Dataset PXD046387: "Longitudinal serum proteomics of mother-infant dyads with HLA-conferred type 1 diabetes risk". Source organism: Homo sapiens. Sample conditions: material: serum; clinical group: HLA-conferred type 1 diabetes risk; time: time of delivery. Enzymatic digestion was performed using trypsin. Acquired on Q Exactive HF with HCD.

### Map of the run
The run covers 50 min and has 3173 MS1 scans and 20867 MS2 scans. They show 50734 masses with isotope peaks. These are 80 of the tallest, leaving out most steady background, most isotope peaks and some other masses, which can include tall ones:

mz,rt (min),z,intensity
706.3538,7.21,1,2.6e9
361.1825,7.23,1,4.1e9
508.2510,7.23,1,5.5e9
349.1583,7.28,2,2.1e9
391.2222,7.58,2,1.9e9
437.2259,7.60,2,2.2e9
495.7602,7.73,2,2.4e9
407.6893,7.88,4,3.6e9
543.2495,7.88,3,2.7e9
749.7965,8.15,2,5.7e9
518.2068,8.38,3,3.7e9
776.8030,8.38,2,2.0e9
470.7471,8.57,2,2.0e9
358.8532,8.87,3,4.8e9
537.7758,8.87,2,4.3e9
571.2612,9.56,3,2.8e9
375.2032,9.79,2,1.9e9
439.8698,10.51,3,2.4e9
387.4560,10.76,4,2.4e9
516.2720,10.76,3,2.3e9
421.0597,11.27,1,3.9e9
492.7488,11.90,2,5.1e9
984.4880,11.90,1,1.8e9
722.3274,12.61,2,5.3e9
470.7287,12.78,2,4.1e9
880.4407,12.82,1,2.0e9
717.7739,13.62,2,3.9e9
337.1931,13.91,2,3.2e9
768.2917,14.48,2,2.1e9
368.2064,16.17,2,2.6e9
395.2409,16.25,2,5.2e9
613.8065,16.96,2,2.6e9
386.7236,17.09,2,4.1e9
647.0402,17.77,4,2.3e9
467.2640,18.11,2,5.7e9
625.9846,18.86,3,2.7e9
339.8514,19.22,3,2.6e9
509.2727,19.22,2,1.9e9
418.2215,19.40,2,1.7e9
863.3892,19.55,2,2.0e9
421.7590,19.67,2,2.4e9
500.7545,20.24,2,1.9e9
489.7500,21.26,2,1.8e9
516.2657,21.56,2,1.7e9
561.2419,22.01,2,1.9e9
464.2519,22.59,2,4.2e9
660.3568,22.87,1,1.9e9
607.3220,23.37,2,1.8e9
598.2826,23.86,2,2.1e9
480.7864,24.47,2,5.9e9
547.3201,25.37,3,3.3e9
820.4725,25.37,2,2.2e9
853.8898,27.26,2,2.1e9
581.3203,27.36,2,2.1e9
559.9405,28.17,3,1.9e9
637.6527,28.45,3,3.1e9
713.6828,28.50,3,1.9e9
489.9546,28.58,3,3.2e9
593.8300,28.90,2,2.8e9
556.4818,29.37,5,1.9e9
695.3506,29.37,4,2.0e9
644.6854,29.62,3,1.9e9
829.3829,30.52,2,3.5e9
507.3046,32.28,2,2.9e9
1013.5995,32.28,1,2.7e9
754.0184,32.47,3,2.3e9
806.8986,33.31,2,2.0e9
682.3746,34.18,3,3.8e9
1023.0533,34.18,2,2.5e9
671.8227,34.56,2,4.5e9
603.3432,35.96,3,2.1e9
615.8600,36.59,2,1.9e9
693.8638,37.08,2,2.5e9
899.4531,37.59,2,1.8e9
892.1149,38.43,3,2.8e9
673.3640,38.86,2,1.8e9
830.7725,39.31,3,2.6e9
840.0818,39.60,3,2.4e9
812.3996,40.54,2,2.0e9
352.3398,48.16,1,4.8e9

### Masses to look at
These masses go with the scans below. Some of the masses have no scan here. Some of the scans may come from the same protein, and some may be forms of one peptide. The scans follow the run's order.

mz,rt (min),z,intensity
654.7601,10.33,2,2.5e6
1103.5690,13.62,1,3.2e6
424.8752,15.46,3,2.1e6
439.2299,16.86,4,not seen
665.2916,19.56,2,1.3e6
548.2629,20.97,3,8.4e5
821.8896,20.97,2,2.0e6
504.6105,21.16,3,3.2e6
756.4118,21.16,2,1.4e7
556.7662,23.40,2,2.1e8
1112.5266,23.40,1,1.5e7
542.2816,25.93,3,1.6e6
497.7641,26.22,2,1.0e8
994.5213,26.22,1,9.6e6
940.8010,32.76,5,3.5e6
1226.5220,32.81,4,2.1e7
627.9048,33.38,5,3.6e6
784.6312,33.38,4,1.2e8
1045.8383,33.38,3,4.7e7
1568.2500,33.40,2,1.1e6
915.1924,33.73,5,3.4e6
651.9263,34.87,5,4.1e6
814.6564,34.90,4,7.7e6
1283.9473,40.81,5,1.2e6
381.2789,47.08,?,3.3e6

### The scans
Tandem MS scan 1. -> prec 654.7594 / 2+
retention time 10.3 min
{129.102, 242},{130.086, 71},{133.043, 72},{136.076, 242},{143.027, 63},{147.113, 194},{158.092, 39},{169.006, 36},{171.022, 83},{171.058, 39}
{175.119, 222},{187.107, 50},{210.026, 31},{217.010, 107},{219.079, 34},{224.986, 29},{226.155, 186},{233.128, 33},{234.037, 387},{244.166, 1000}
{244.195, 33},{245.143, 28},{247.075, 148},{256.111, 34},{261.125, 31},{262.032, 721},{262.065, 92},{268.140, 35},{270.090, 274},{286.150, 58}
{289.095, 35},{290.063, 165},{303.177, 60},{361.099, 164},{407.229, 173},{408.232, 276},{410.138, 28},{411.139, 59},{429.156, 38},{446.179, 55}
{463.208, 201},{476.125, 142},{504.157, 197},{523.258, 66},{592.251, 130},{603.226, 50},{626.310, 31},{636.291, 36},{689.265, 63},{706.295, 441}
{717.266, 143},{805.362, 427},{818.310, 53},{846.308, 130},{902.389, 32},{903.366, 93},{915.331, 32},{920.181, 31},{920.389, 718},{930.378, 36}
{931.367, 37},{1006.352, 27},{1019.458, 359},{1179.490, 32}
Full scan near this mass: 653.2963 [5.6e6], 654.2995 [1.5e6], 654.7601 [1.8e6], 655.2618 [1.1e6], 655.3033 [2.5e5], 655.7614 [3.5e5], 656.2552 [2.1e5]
Assigned peaks: nothing assigned
Matches: no peptide assigned

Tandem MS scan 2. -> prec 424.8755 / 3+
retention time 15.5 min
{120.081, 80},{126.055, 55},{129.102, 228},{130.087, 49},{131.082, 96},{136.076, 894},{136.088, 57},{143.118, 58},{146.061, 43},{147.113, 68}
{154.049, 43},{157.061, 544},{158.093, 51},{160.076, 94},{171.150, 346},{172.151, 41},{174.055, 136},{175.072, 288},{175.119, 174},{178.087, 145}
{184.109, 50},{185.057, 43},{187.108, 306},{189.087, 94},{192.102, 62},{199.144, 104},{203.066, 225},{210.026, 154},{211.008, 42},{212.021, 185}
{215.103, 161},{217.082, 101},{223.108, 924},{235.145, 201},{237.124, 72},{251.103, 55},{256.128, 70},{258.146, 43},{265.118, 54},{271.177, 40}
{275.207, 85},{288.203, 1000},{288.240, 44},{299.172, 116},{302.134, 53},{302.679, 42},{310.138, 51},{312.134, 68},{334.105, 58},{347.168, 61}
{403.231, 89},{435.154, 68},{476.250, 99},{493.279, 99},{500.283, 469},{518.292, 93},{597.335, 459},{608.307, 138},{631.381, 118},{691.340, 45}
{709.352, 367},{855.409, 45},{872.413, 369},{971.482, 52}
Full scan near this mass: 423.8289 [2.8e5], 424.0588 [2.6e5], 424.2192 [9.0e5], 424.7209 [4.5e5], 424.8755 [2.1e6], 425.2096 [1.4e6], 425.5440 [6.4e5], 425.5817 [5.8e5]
Assigned peaks:
129.102: y1-H2O
130.087: y1-NH3
136.076: immonium Y
147.113: y1
175.072: a2
185.057: b2-H2O
203.066: b2
275.207: y2
302.134: b3
435.154: int(TDW(+31.99))
476.250: y3-NH3
493.279: y3
608.307: y4
691.340: y5-H2O
709.352: y5
872.413: y6
971.482: y7
Matches:
1. SDVVYTDW(+31.99)KK	fairly confident
Protein: Alpha-1-acid glycoprotein 1 (ORM1, P02763)

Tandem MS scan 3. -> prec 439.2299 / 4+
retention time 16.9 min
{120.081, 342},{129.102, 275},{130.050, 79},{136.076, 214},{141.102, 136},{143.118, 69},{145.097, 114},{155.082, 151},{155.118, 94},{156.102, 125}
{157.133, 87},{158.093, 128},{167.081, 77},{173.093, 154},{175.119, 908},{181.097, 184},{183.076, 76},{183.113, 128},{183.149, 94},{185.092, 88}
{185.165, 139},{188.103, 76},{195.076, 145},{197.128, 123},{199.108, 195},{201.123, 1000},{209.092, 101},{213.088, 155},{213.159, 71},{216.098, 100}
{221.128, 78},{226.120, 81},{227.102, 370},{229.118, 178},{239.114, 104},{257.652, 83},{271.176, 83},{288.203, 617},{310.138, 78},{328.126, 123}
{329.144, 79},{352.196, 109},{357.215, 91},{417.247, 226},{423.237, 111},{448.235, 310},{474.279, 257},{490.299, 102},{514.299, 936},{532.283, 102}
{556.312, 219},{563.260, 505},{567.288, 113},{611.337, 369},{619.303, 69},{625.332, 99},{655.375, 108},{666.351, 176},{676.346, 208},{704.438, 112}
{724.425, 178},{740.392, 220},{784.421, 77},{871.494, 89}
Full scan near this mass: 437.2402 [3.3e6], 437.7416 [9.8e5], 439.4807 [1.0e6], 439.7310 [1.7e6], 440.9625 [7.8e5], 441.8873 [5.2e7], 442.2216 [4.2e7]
Assigned peaks: nothing assigned
Matches: unknown

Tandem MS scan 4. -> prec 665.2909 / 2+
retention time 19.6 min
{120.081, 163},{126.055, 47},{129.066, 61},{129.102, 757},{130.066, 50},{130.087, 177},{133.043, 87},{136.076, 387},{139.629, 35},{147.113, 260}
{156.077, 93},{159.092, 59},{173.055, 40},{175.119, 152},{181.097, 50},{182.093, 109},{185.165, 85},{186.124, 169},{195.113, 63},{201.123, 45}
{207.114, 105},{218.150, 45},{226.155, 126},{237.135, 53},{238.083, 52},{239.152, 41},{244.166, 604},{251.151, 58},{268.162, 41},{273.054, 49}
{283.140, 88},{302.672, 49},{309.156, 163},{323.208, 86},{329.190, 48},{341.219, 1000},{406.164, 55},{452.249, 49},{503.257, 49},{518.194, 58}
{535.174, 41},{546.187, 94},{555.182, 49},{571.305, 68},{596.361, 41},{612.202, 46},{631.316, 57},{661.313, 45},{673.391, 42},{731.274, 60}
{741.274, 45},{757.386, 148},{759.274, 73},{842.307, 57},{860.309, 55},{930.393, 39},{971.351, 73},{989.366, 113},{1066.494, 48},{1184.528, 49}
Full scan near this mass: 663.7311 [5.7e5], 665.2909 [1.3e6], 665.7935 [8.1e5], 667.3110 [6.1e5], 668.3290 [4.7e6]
Assigned peaks:
129.102: y1-H2O
130.087: y1-NH3
147.113: y1
159.092: immonium W
173.055: int(DG)
186.124: int(GK)
195.113: int(PP)
226.155: y2-H2O
244.166: y2
273.054: b2
323.208: y3-H2O
341.219: y3
452.249: y4-H2O
555.182: b5-H2O
571.305: y5
741.274: b6-H2O
757.386: y6
759.274: b6
842.307: b7-H2O
971.351: b8-H2O
989.366: b8
Matches:
1. C(+39.99)EDGKWTEPPK	leaning
Protein: Coagulation factor XIII B chain (F13B, P05160), if the peptide is right

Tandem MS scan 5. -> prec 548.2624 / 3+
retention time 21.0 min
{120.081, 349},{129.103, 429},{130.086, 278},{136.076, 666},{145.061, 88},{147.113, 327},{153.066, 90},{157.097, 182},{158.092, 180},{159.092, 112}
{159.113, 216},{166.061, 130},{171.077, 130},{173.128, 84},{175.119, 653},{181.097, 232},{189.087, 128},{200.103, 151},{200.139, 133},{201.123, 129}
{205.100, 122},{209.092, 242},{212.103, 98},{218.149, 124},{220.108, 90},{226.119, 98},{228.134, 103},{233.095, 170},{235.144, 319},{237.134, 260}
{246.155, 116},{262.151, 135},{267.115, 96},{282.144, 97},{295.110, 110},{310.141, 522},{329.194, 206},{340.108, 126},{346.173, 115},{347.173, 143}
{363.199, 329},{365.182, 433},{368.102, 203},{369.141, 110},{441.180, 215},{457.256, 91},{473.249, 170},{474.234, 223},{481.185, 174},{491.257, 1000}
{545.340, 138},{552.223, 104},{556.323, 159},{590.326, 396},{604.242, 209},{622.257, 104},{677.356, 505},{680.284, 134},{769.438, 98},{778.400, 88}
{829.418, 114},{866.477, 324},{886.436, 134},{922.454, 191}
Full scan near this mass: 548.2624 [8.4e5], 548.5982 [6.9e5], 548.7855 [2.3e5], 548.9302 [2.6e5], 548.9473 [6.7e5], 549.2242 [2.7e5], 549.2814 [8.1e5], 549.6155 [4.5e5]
Assigned peaks:
129.103: int(VG-CO)
136.076: immonium Y
145.061: int(GS)
157.097: int(VG)
158.092: y1-NH3
171.077: int(ST-H2O)
175.119: y1
189.087: int(ST)
200.139: int(VQ-CO)
205.100: int(TM-CO)
209.092: b2-H2O
228.134: int(VQ)
233.095: int(TM)
262.151: y2
267.115: int(MY-CO)
295.110: int(MY)
310.141: b3-H2O
346.173: y3-NH3
363.199: y3
441.180: b4-H2O
473.249: y4-H2O
474.234: y4-NH3
491.257: y4
590.326: y5
604.242: b5-H2O
622.257: b5
677.356: y6
778.400: y7
922.454: y9
Matches:
1. EPTMYVGSTSVQTSR	confident
Protein: Complement C1s subcomponent (C1S, P09871)

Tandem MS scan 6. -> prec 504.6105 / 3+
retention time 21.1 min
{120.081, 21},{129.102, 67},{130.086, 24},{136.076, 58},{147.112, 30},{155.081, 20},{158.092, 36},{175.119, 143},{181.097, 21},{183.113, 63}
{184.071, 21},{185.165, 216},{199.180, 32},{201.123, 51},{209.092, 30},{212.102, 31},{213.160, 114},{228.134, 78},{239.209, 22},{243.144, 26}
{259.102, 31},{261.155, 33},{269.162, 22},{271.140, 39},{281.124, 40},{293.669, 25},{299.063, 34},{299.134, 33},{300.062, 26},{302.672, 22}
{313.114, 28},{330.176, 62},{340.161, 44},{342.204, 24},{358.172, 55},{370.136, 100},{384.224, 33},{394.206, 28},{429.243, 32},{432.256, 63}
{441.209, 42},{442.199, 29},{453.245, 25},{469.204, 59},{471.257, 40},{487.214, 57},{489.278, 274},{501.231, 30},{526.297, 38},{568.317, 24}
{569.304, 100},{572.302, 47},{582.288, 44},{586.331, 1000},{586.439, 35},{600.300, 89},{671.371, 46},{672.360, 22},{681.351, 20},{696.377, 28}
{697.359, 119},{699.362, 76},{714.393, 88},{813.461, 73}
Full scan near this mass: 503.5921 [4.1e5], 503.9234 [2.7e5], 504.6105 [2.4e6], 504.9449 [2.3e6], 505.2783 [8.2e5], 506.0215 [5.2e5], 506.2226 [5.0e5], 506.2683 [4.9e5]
Assigned peaks:
155.081: int(PG)
158.092: y1-NH3
175.119: y1
183.113: int(SL-H2O)
185.165: int(LV-CO)
201.123: int(SL)
212.102: int(PGG)
213.160: int(LV)
228.134: int(VQ)
259.102: int(SGGG)
293.669: y6++
299.134: int(PGGS)
340.161: int(QPGG)
432.256: y4
489.278: y5
568.317: y6-H2O
569.304: y6-NH3
586.331: y6
671.371: a8
681.351: b8-H2O
696.377: y7-H2O
697.359: y7-NH3
699.362: b8
714.393: y7
813.461: y8
Matches:
1. VVESGGGLVQPGGSLR	fairly confident

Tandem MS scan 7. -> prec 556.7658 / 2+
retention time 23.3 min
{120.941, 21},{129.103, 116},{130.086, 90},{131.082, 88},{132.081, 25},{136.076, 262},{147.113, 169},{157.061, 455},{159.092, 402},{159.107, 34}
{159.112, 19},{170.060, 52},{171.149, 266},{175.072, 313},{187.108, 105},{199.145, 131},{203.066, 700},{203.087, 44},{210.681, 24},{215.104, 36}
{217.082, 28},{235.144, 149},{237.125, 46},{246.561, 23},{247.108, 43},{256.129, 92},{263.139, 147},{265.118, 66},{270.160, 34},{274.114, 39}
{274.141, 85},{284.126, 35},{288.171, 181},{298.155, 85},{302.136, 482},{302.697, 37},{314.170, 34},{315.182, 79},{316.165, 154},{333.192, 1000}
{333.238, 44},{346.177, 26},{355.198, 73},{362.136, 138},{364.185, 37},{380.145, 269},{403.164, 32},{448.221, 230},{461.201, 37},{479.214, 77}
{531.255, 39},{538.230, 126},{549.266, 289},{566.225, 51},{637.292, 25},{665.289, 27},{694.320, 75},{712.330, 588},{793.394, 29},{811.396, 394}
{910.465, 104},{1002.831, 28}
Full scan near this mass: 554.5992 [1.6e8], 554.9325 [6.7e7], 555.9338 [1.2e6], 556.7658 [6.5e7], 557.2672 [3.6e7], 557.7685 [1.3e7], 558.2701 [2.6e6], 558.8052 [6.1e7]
Against scan 2, this peptide measures about 160.09 Da lighter. The peaks in common include that scan's b2, b3 and y1. Moved by the same mass: that scan's y3 to 333.192 (y2 here), y4 to 448.221 (y3 here), y5 to 549.266 (y4 here), y6 to 712.330 (y5 here), y7 to 811.396 (y6 here).
Assigned peaks:
129.103: y1-H2O
130.086: y1-NH3
136.076: immonium Y
147.113: y1
159.092: immonium W
171.149: int(VV-CO)
175.072: a2
187.108: int(DV-CO)
199.145: int(VV)
203.066: b2
215.104: int(DV)
217.082: int(TD)
235.144: int(VY-CO)
237.125: int(YT-CO)
247.108: int(YT-H2O)
263.139: int(VY)
265.118: int(YT)
274.141: a3
284.126: b3-H2O
302.136: b3
314.170: int(DVV)
315.182: y2-H2O
316.165: y2-NH3
333.192: y2
346.177: int(VYT-H2O)
362.136: int(YTD-H2O)
364.185: int(VYT)
380.145: int(YTD)
403.164: int(TDW)
448.221: y3
479.214: int(VYTD)
531.255: y4-H2O
549.266: y4
566.225: int(YTDW)
694.320: y5-H2O
712.330: y5
793.394: y6-H2O
811.396: y6
910.465: y7
Matches:
1. SDVVYTDWK	confident
Protein: Alpha-1-acid glycoprotein 1 (ORM1, P02763)

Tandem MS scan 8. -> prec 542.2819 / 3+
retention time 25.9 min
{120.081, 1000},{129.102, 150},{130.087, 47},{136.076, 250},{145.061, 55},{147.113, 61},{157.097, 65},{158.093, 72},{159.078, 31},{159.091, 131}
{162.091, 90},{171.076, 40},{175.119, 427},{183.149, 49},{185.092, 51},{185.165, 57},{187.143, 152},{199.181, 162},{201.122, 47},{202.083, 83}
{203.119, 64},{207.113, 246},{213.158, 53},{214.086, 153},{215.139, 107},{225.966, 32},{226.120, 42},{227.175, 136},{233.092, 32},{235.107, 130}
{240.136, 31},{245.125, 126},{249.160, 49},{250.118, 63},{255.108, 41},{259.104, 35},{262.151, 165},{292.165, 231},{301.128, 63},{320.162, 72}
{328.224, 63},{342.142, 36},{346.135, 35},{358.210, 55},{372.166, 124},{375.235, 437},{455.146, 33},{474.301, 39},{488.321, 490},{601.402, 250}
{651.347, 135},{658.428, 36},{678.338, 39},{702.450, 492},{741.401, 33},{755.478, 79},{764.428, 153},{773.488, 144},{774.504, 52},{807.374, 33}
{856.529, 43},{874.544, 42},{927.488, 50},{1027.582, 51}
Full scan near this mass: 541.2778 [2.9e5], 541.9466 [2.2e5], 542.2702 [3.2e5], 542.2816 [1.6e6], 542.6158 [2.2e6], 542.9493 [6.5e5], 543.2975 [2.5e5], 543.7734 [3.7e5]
Assigned peaks: nothing assigned
Matches: unknown

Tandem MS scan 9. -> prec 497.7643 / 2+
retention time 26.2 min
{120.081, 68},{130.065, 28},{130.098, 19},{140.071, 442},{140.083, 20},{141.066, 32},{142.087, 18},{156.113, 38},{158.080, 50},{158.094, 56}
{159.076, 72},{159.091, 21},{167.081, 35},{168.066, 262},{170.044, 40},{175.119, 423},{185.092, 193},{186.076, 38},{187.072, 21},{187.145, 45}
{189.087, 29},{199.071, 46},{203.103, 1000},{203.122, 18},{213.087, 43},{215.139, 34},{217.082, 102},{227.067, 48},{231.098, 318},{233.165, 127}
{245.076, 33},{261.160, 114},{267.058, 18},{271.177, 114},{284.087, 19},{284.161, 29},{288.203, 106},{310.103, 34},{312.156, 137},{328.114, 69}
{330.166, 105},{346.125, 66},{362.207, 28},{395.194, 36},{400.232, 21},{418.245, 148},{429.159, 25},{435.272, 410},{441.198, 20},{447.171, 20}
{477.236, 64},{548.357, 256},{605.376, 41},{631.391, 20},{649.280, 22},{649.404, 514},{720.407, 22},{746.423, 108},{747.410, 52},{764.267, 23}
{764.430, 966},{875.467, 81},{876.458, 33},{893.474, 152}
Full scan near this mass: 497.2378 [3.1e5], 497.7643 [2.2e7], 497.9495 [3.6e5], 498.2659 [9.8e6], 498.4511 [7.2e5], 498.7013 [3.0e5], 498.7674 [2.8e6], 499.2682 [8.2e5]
Assigned peaks:
120.081: immonium F
158.094: y1-NH3
175.119: y1
187.145: int(TI-CO)
189.087: int(DT-CO)
199.071: int(DT-H2O)
203.103: a2
213.087: b2-H2O
215.139: int(TI)
217.082: int(DT)
227.067: int(ED-H2O)
231.098: b2
233.165: int(IF-CO)
245.076: int(ED)
261.160: int(IF)
271.177: y2-NH3
288.203: y2
312.156: int(DTI-H2O)
328.114: b3-H2O
330.166: int(DTI)
346.125: b3
362.207: int(TIF)
418.245: y3-NH3
429.159: b4-H2O
435.272: y3
447.171: b4
477.236: int(DTIF)
548.357: y4
631.391: y5-H2O
649.404: y5
746.423: y6-H2O
747.410: y6-NH3
764.430: y6
875.467: y7-H2O
893.474: y7
Matches:
1. TEDTIFLR	confident
Protein: Alpha-1-acid glycoprotein 1 (ORM1, P02763) (or a close relative)

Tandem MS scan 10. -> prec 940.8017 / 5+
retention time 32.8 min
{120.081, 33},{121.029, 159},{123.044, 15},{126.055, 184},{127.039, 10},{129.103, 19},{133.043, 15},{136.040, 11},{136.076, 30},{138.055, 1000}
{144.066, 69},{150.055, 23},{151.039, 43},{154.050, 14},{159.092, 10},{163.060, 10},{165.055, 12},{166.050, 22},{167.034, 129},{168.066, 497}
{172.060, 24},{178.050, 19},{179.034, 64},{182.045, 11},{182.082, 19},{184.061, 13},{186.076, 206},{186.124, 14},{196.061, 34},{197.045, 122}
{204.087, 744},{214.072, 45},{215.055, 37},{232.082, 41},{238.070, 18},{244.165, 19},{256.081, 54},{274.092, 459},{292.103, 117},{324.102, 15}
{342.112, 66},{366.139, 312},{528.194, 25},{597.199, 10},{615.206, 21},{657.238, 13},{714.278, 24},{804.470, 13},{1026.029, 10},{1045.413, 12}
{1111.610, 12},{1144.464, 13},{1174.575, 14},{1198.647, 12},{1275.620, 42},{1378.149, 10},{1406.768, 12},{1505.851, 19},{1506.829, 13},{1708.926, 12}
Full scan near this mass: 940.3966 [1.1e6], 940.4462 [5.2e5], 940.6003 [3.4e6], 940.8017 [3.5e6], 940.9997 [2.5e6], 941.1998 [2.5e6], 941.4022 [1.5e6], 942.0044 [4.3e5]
Assigned peaks: nothing assigned
Matches: unknown

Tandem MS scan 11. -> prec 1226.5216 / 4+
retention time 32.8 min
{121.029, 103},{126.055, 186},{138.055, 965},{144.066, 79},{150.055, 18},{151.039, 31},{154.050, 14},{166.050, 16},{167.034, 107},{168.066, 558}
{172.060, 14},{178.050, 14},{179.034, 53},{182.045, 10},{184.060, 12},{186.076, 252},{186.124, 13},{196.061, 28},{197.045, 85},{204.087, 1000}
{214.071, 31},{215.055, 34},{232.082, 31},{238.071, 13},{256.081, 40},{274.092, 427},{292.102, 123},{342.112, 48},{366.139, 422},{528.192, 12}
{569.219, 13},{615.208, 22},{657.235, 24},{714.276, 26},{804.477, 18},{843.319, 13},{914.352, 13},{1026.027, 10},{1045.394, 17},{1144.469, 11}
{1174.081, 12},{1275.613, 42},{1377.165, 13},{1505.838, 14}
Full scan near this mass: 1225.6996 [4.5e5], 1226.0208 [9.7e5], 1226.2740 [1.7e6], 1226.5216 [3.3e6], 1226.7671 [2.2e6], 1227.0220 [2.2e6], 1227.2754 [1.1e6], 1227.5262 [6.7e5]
Assigned peaks:
138.055: oxonium HexNAc fragment
144.066: oxonium HexNAc fragment
168.066: oxonium HexNAc-2H2O
186.076: oxonium HexNAc-H2O
186.124: int(GK)
204.087: oxonium HexNAc
342.112: y2
366.139: oxonium HexHexNAc
528.192: oxonium Hex2HexNAc
615.208: y5
714.276: y6
804.477: b8
843.319: y7
914.352: y8
1045.394: y9
1144.469: y10
1174.081: Y0++
1275.613: Y1++
1377.165: Y2++
Matches:
1. LAGKPTHVNVSVVMAEVDGTC(+57.02)Y with an N-glycan of about 2556 Da, composition not settled	fairly confident
Protein: Isoform 1 of Immunoglobulin heavy constant alpha 1 (IGHA1, P01876-1)

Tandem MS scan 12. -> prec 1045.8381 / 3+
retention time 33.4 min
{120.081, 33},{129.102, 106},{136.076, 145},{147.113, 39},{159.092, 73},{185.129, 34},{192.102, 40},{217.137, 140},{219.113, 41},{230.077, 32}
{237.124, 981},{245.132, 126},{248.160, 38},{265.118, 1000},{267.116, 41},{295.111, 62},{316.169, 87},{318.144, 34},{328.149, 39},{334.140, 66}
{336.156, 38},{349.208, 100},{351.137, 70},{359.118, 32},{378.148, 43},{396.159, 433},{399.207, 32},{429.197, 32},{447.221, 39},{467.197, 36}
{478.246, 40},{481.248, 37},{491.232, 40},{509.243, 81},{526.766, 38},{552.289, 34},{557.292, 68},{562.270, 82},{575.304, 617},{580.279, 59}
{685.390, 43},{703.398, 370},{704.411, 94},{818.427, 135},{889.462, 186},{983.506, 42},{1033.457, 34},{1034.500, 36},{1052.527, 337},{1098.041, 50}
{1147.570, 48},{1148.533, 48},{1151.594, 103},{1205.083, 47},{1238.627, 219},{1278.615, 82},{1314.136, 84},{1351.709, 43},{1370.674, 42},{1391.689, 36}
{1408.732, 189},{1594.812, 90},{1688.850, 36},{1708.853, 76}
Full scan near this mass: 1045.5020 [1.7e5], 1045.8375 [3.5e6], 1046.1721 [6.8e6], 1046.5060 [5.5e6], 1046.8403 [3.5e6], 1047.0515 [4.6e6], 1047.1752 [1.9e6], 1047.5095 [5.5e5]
Assigned peaks:
120.081: immonium F
129.102: y1-H2O
136.076: immonium Y
147.113: y1
159.092: immonium W
185.129: int(LA)
217.137: int(ML-CO)
219.113: int(AF)
230.077: int(ND)
237.124: a2
245.132: int(ML)
248.160: y2
265.118: b2
267.116: int(YM-CO)
295.111: int(YM)
316.169: int(MLA)
328.149: int(PET)
334.140: int(AFD)
349.208: y3
359.118: int(NDE)
378.148: b3-H2O
396.159: b3
429.197: int(PETT)
447.221: int(LAFD)
478.246: y4
481.248: a4
491.232: b4-H2O
509.243: b4
526.766: y9++
552.289: a5
557.292: y5-H2O
562.270: b5-H2O
575.304: y5
580.279: b5
685.390: y6-H2O
703.398: y6
818.427: y7
889.462: y8
983.506: y17++
1052.527: y9
1098.041: y19++
1147.570: y20++
1151.594: y10
1205.083: y21++
1238.627: y11
1278.615: y22++
1314.136: y23++
1351.709: y12
1370.674: y24++
1408.732: y13
1594.812: y14
1708.853: y15
Matches:
1. TYMLAFDVNDEKNWGLSVYADKPETTK	confident
Protein: Alpha-1-acid glycoprotein 1 (ORM1, P02763)

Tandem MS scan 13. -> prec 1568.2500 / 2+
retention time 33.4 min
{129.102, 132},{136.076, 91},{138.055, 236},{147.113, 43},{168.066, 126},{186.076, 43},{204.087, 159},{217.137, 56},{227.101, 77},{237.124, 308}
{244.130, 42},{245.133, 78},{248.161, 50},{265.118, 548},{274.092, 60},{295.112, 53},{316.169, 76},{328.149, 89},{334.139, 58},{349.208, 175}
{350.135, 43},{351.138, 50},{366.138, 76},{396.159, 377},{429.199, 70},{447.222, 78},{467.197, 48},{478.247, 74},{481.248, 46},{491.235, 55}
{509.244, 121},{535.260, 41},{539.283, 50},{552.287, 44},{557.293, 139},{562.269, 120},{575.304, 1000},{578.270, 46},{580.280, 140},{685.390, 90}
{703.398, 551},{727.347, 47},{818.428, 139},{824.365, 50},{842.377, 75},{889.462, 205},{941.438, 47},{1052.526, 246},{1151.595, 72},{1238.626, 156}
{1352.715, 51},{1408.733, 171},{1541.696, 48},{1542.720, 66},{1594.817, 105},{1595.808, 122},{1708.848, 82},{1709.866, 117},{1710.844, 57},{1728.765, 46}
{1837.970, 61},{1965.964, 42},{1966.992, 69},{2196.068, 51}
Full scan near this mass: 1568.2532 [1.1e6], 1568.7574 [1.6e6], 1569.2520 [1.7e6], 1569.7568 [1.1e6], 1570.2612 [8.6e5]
Same neutral mass as scan 12, in a different charge state and at about the same time. Shared peaks include that scan's y7, y8, y9, y10, y11, y13, y14 and y15.
Assigned peaks:
129.102: y1-H2O
136.076: immonium Y
147.113: y1
217.137: int(ML-CO)
227.101: int(PE)
237.124: a2
244.130: int(DK)
245.133: int(ML)
248.161: y2
265.118: b2
295.112: int(YM)
316.169: int(MLA)
328.149: int(PET)
334.139: int(AFD)
349.208: y3
350.135: int(YAD)
396.159: b3
429.199: int(PETT)
447.222: int(LAFD)
478.247: y4
481.248: a4
491.235: b4-H2O
509.244: b4
552.287: a5
557.293: y5-H2O
562.269: b5-H2O
575.304: y5
580.280: b5
685.390: y6-H2O
703.398: y6
727.347: b6
818.428: y7
824.365: b7-H2O
842.377: b7
889.462: y8
941.438: b8
1052.526: y9
1151.595: y10
1238.626: y11
1408.733: y13
1541.696: b13
1594.817: y14
1595.808: y14 iso1
1708.848: y15
Matches:
1. TYMLAFDVNDEKNWGLSVYADKPETTK	confident
Protein: Alpha-1-acid glycoprotein 1 (ORM1, P02763)

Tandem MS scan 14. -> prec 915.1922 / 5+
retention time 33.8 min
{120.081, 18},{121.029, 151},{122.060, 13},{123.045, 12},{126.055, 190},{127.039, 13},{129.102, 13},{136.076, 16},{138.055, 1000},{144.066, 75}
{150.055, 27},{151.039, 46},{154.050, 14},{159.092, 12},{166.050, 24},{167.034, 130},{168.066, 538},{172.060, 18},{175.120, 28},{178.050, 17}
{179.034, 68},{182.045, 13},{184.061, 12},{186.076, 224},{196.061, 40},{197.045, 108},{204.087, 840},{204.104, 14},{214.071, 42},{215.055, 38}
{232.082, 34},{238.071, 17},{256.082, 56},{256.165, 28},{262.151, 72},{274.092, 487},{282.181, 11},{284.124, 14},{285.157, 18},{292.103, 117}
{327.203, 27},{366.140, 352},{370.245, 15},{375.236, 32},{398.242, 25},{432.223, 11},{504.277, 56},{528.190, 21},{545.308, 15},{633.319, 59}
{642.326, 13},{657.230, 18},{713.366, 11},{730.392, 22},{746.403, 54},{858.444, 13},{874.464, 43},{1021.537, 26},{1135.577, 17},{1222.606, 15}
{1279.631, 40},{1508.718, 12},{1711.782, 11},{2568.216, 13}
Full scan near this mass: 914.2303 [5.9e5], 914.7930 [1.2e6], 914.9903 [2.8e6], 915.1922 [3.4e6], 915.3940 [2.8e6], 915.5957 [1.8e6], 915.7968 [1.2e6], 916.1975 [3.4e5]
Assigned peaks: nothing assigned
Matches: unidentified

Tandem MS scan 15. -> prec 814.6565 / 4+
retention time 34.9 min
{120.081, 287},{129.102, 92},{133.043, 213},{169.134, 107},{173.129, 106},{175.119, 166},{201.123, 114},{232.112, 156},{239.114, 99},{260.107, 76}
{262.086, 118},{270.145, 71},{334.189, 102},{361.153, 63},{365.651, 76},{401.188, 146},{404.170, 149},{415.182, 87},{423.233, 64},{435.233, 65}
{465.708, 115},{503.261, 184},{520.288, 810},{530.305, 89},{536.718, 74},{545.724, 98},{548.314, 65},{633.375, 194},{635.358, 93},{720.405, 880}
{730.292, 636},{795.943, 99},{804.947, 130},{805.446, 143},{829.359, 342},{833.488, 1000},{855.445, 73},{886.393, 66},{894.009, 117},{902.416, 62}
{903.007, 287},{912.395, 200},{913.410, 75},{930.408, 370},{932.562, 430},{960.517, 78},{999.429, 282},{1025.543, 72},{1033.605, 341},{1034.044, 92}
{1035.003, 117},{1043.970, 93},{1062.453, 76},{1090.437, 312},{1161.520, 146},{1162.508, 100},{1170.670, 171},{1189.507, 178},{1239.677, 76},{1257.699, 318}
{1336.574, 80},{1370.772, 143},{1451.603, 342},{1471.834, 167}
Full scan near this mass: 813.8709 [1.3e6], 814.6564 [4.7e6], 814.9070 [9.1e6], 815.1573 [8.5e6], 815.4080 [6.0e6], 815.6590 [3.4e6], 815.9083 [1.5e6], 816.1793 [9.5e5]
Assigned peaks:
120.081: immonium F
133.043: immonium C(cam)
173.129: int(VT-CO)
175.119: y1
201.123: int(VT)
232.112: int(C(+57.02)V-CO)
239.114: int(HT)
260.107: int(C(+57.02)V)
262.086: int(TC(+57.02))
334.189: int(PVH)
361.153: int(VTC(+57.02))
365.651: b6++
404.170: b3
415.182: b7++
423.233: y3
435.233: int(PVHT)
465.708: b8++
503.261: y4-NH3
520.288: y4
536.718: b9-H2O++
545.724: b9++
633.375: y5
720.405: y6
730.292: b6
795.943: y14-H2O++
804.947: y14++
805.446: y14++ iso1
829.359: b7
833.488: y7
894.009: y16-H2O++
902.416: a8
903.007: y16++
912.395: b8-H2O
930.408: b8
932.562: y8
960.517: y17++
1025.543: y18-NH3++
1033.605: y9
1034.044: y18++
1090.437: b9
1161.520: a10
1170.670: y10
1189.507: b10
1239.677: y11-H2O
1257.699: y11
1336.574: b11
1370.772: y12
1451.603: b12
1471.834: y13
Matches:
1. SC(+57.02)RPNDVTC(+57.02)VFDPVHTISHTVISLPTFR	confident
Protein: Fibulin-1 (FBLN1, P23142)

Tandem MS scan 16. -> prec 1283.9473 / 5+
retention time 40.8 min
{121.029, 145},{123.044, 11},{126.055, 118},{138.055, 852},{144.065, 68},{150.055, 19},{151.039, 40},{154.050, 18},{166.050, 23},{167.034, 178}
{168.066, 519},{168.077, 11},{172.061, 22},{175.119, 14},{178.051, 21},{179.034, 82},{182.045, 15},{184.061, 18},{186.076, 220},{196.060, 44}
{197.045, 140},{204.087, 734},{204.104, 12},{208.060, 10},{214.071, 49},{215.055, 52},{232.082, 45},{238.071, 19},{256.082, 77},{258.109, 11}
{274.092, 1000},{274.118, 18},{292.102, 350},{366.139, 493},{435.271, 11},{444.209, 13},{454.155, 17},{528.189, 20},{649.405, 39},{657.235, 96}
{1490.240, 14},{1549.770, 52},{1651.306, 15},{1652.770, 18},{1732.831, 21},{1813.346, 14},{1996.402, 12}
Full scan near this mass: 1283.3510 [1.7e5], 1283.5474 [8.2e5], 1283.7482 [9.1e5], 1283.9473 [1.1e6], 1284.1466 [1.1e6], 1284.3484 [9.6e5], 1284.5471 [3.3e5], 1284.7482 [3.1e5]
Assigned peaks: nothing assigned
Matches: not identified

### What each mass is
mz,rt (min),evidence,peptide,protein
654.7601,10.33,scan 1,unlabelled,-
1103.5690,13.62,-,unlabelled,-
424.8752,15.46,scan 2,SDVVYTDW(+31.99)KK,ORM1
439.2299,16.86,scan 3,unlabelled,-
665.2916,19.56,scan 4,C(+39.99)EDGKWTEPPK (uncertain),"F13B, if the peptide is right"
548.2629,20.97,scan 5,EPTMYVGSTSVQTSR,C1S
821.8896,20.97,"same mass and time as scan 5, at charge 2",EPTMYVGSTSVQTSR,C1S
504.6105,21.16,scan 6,VVESGGGLVQPGGSLR,-
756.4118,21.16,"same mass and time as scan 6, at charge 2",VVESGGGLVQPGGSLR,-
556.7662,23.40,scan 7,SDVVYTDWK,ORM1
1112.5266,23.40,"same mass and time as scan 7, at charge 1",SDVVYTDWK,ORM1
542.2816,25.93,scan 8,unlabelled,-
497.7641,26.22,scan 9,TEDTIFLR,ORM1 (or a close relative)
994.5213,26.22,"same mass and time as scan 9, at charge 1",TEDTIFLR,ORM1 (or a close relative)
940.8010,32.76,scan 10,unlabelled,-
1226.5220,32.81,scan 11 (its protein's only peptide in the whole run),"LAGKPTHVNVSVVMAEVDGTC(+57.02)Y, glycosylated (about 2556 Da of glycan, composition uncertain)",IGHA1 (rests on one peptide)
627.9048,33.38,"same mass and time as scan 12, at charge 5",TYMLAFDVNDEKNWGLSVYADKPETTK,ORM1
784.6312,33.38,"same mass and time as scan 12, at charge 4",TYMLAFDVNDEKNWGLSVYADKPETTK,ORM1
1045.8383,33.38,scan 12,TYMLAFDVNDEKNWGLSVYADKPETTK,ORM1
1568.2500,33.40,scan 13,TYMLAFDVNDEKNWGLSVYADKPETTK,ORM1
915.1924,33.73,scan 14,unlabelled,-
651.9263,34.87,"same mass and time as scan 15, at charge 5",SC(+57.02)RPNDVTC(+57.02)VFDPVHTISHTVISLPTFR,FBLN1
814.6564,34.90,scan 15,SC(+57.02)RPNDVTC(+57.02)VFDPVHTISHTVISLPTFR,FBLN1
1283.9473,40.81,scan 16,unlabelled,-
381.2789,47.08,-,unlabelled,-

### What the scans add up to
- Scans 2, 7, 9, 12 and 13: 4 peptides of Alpha-1-acid glycoprotein 1 (ORM1, P02763). These scans cover residues 74-81, 127-153 and 171-180 of its 201 residues. 1 of the peptides could also come from a close relative.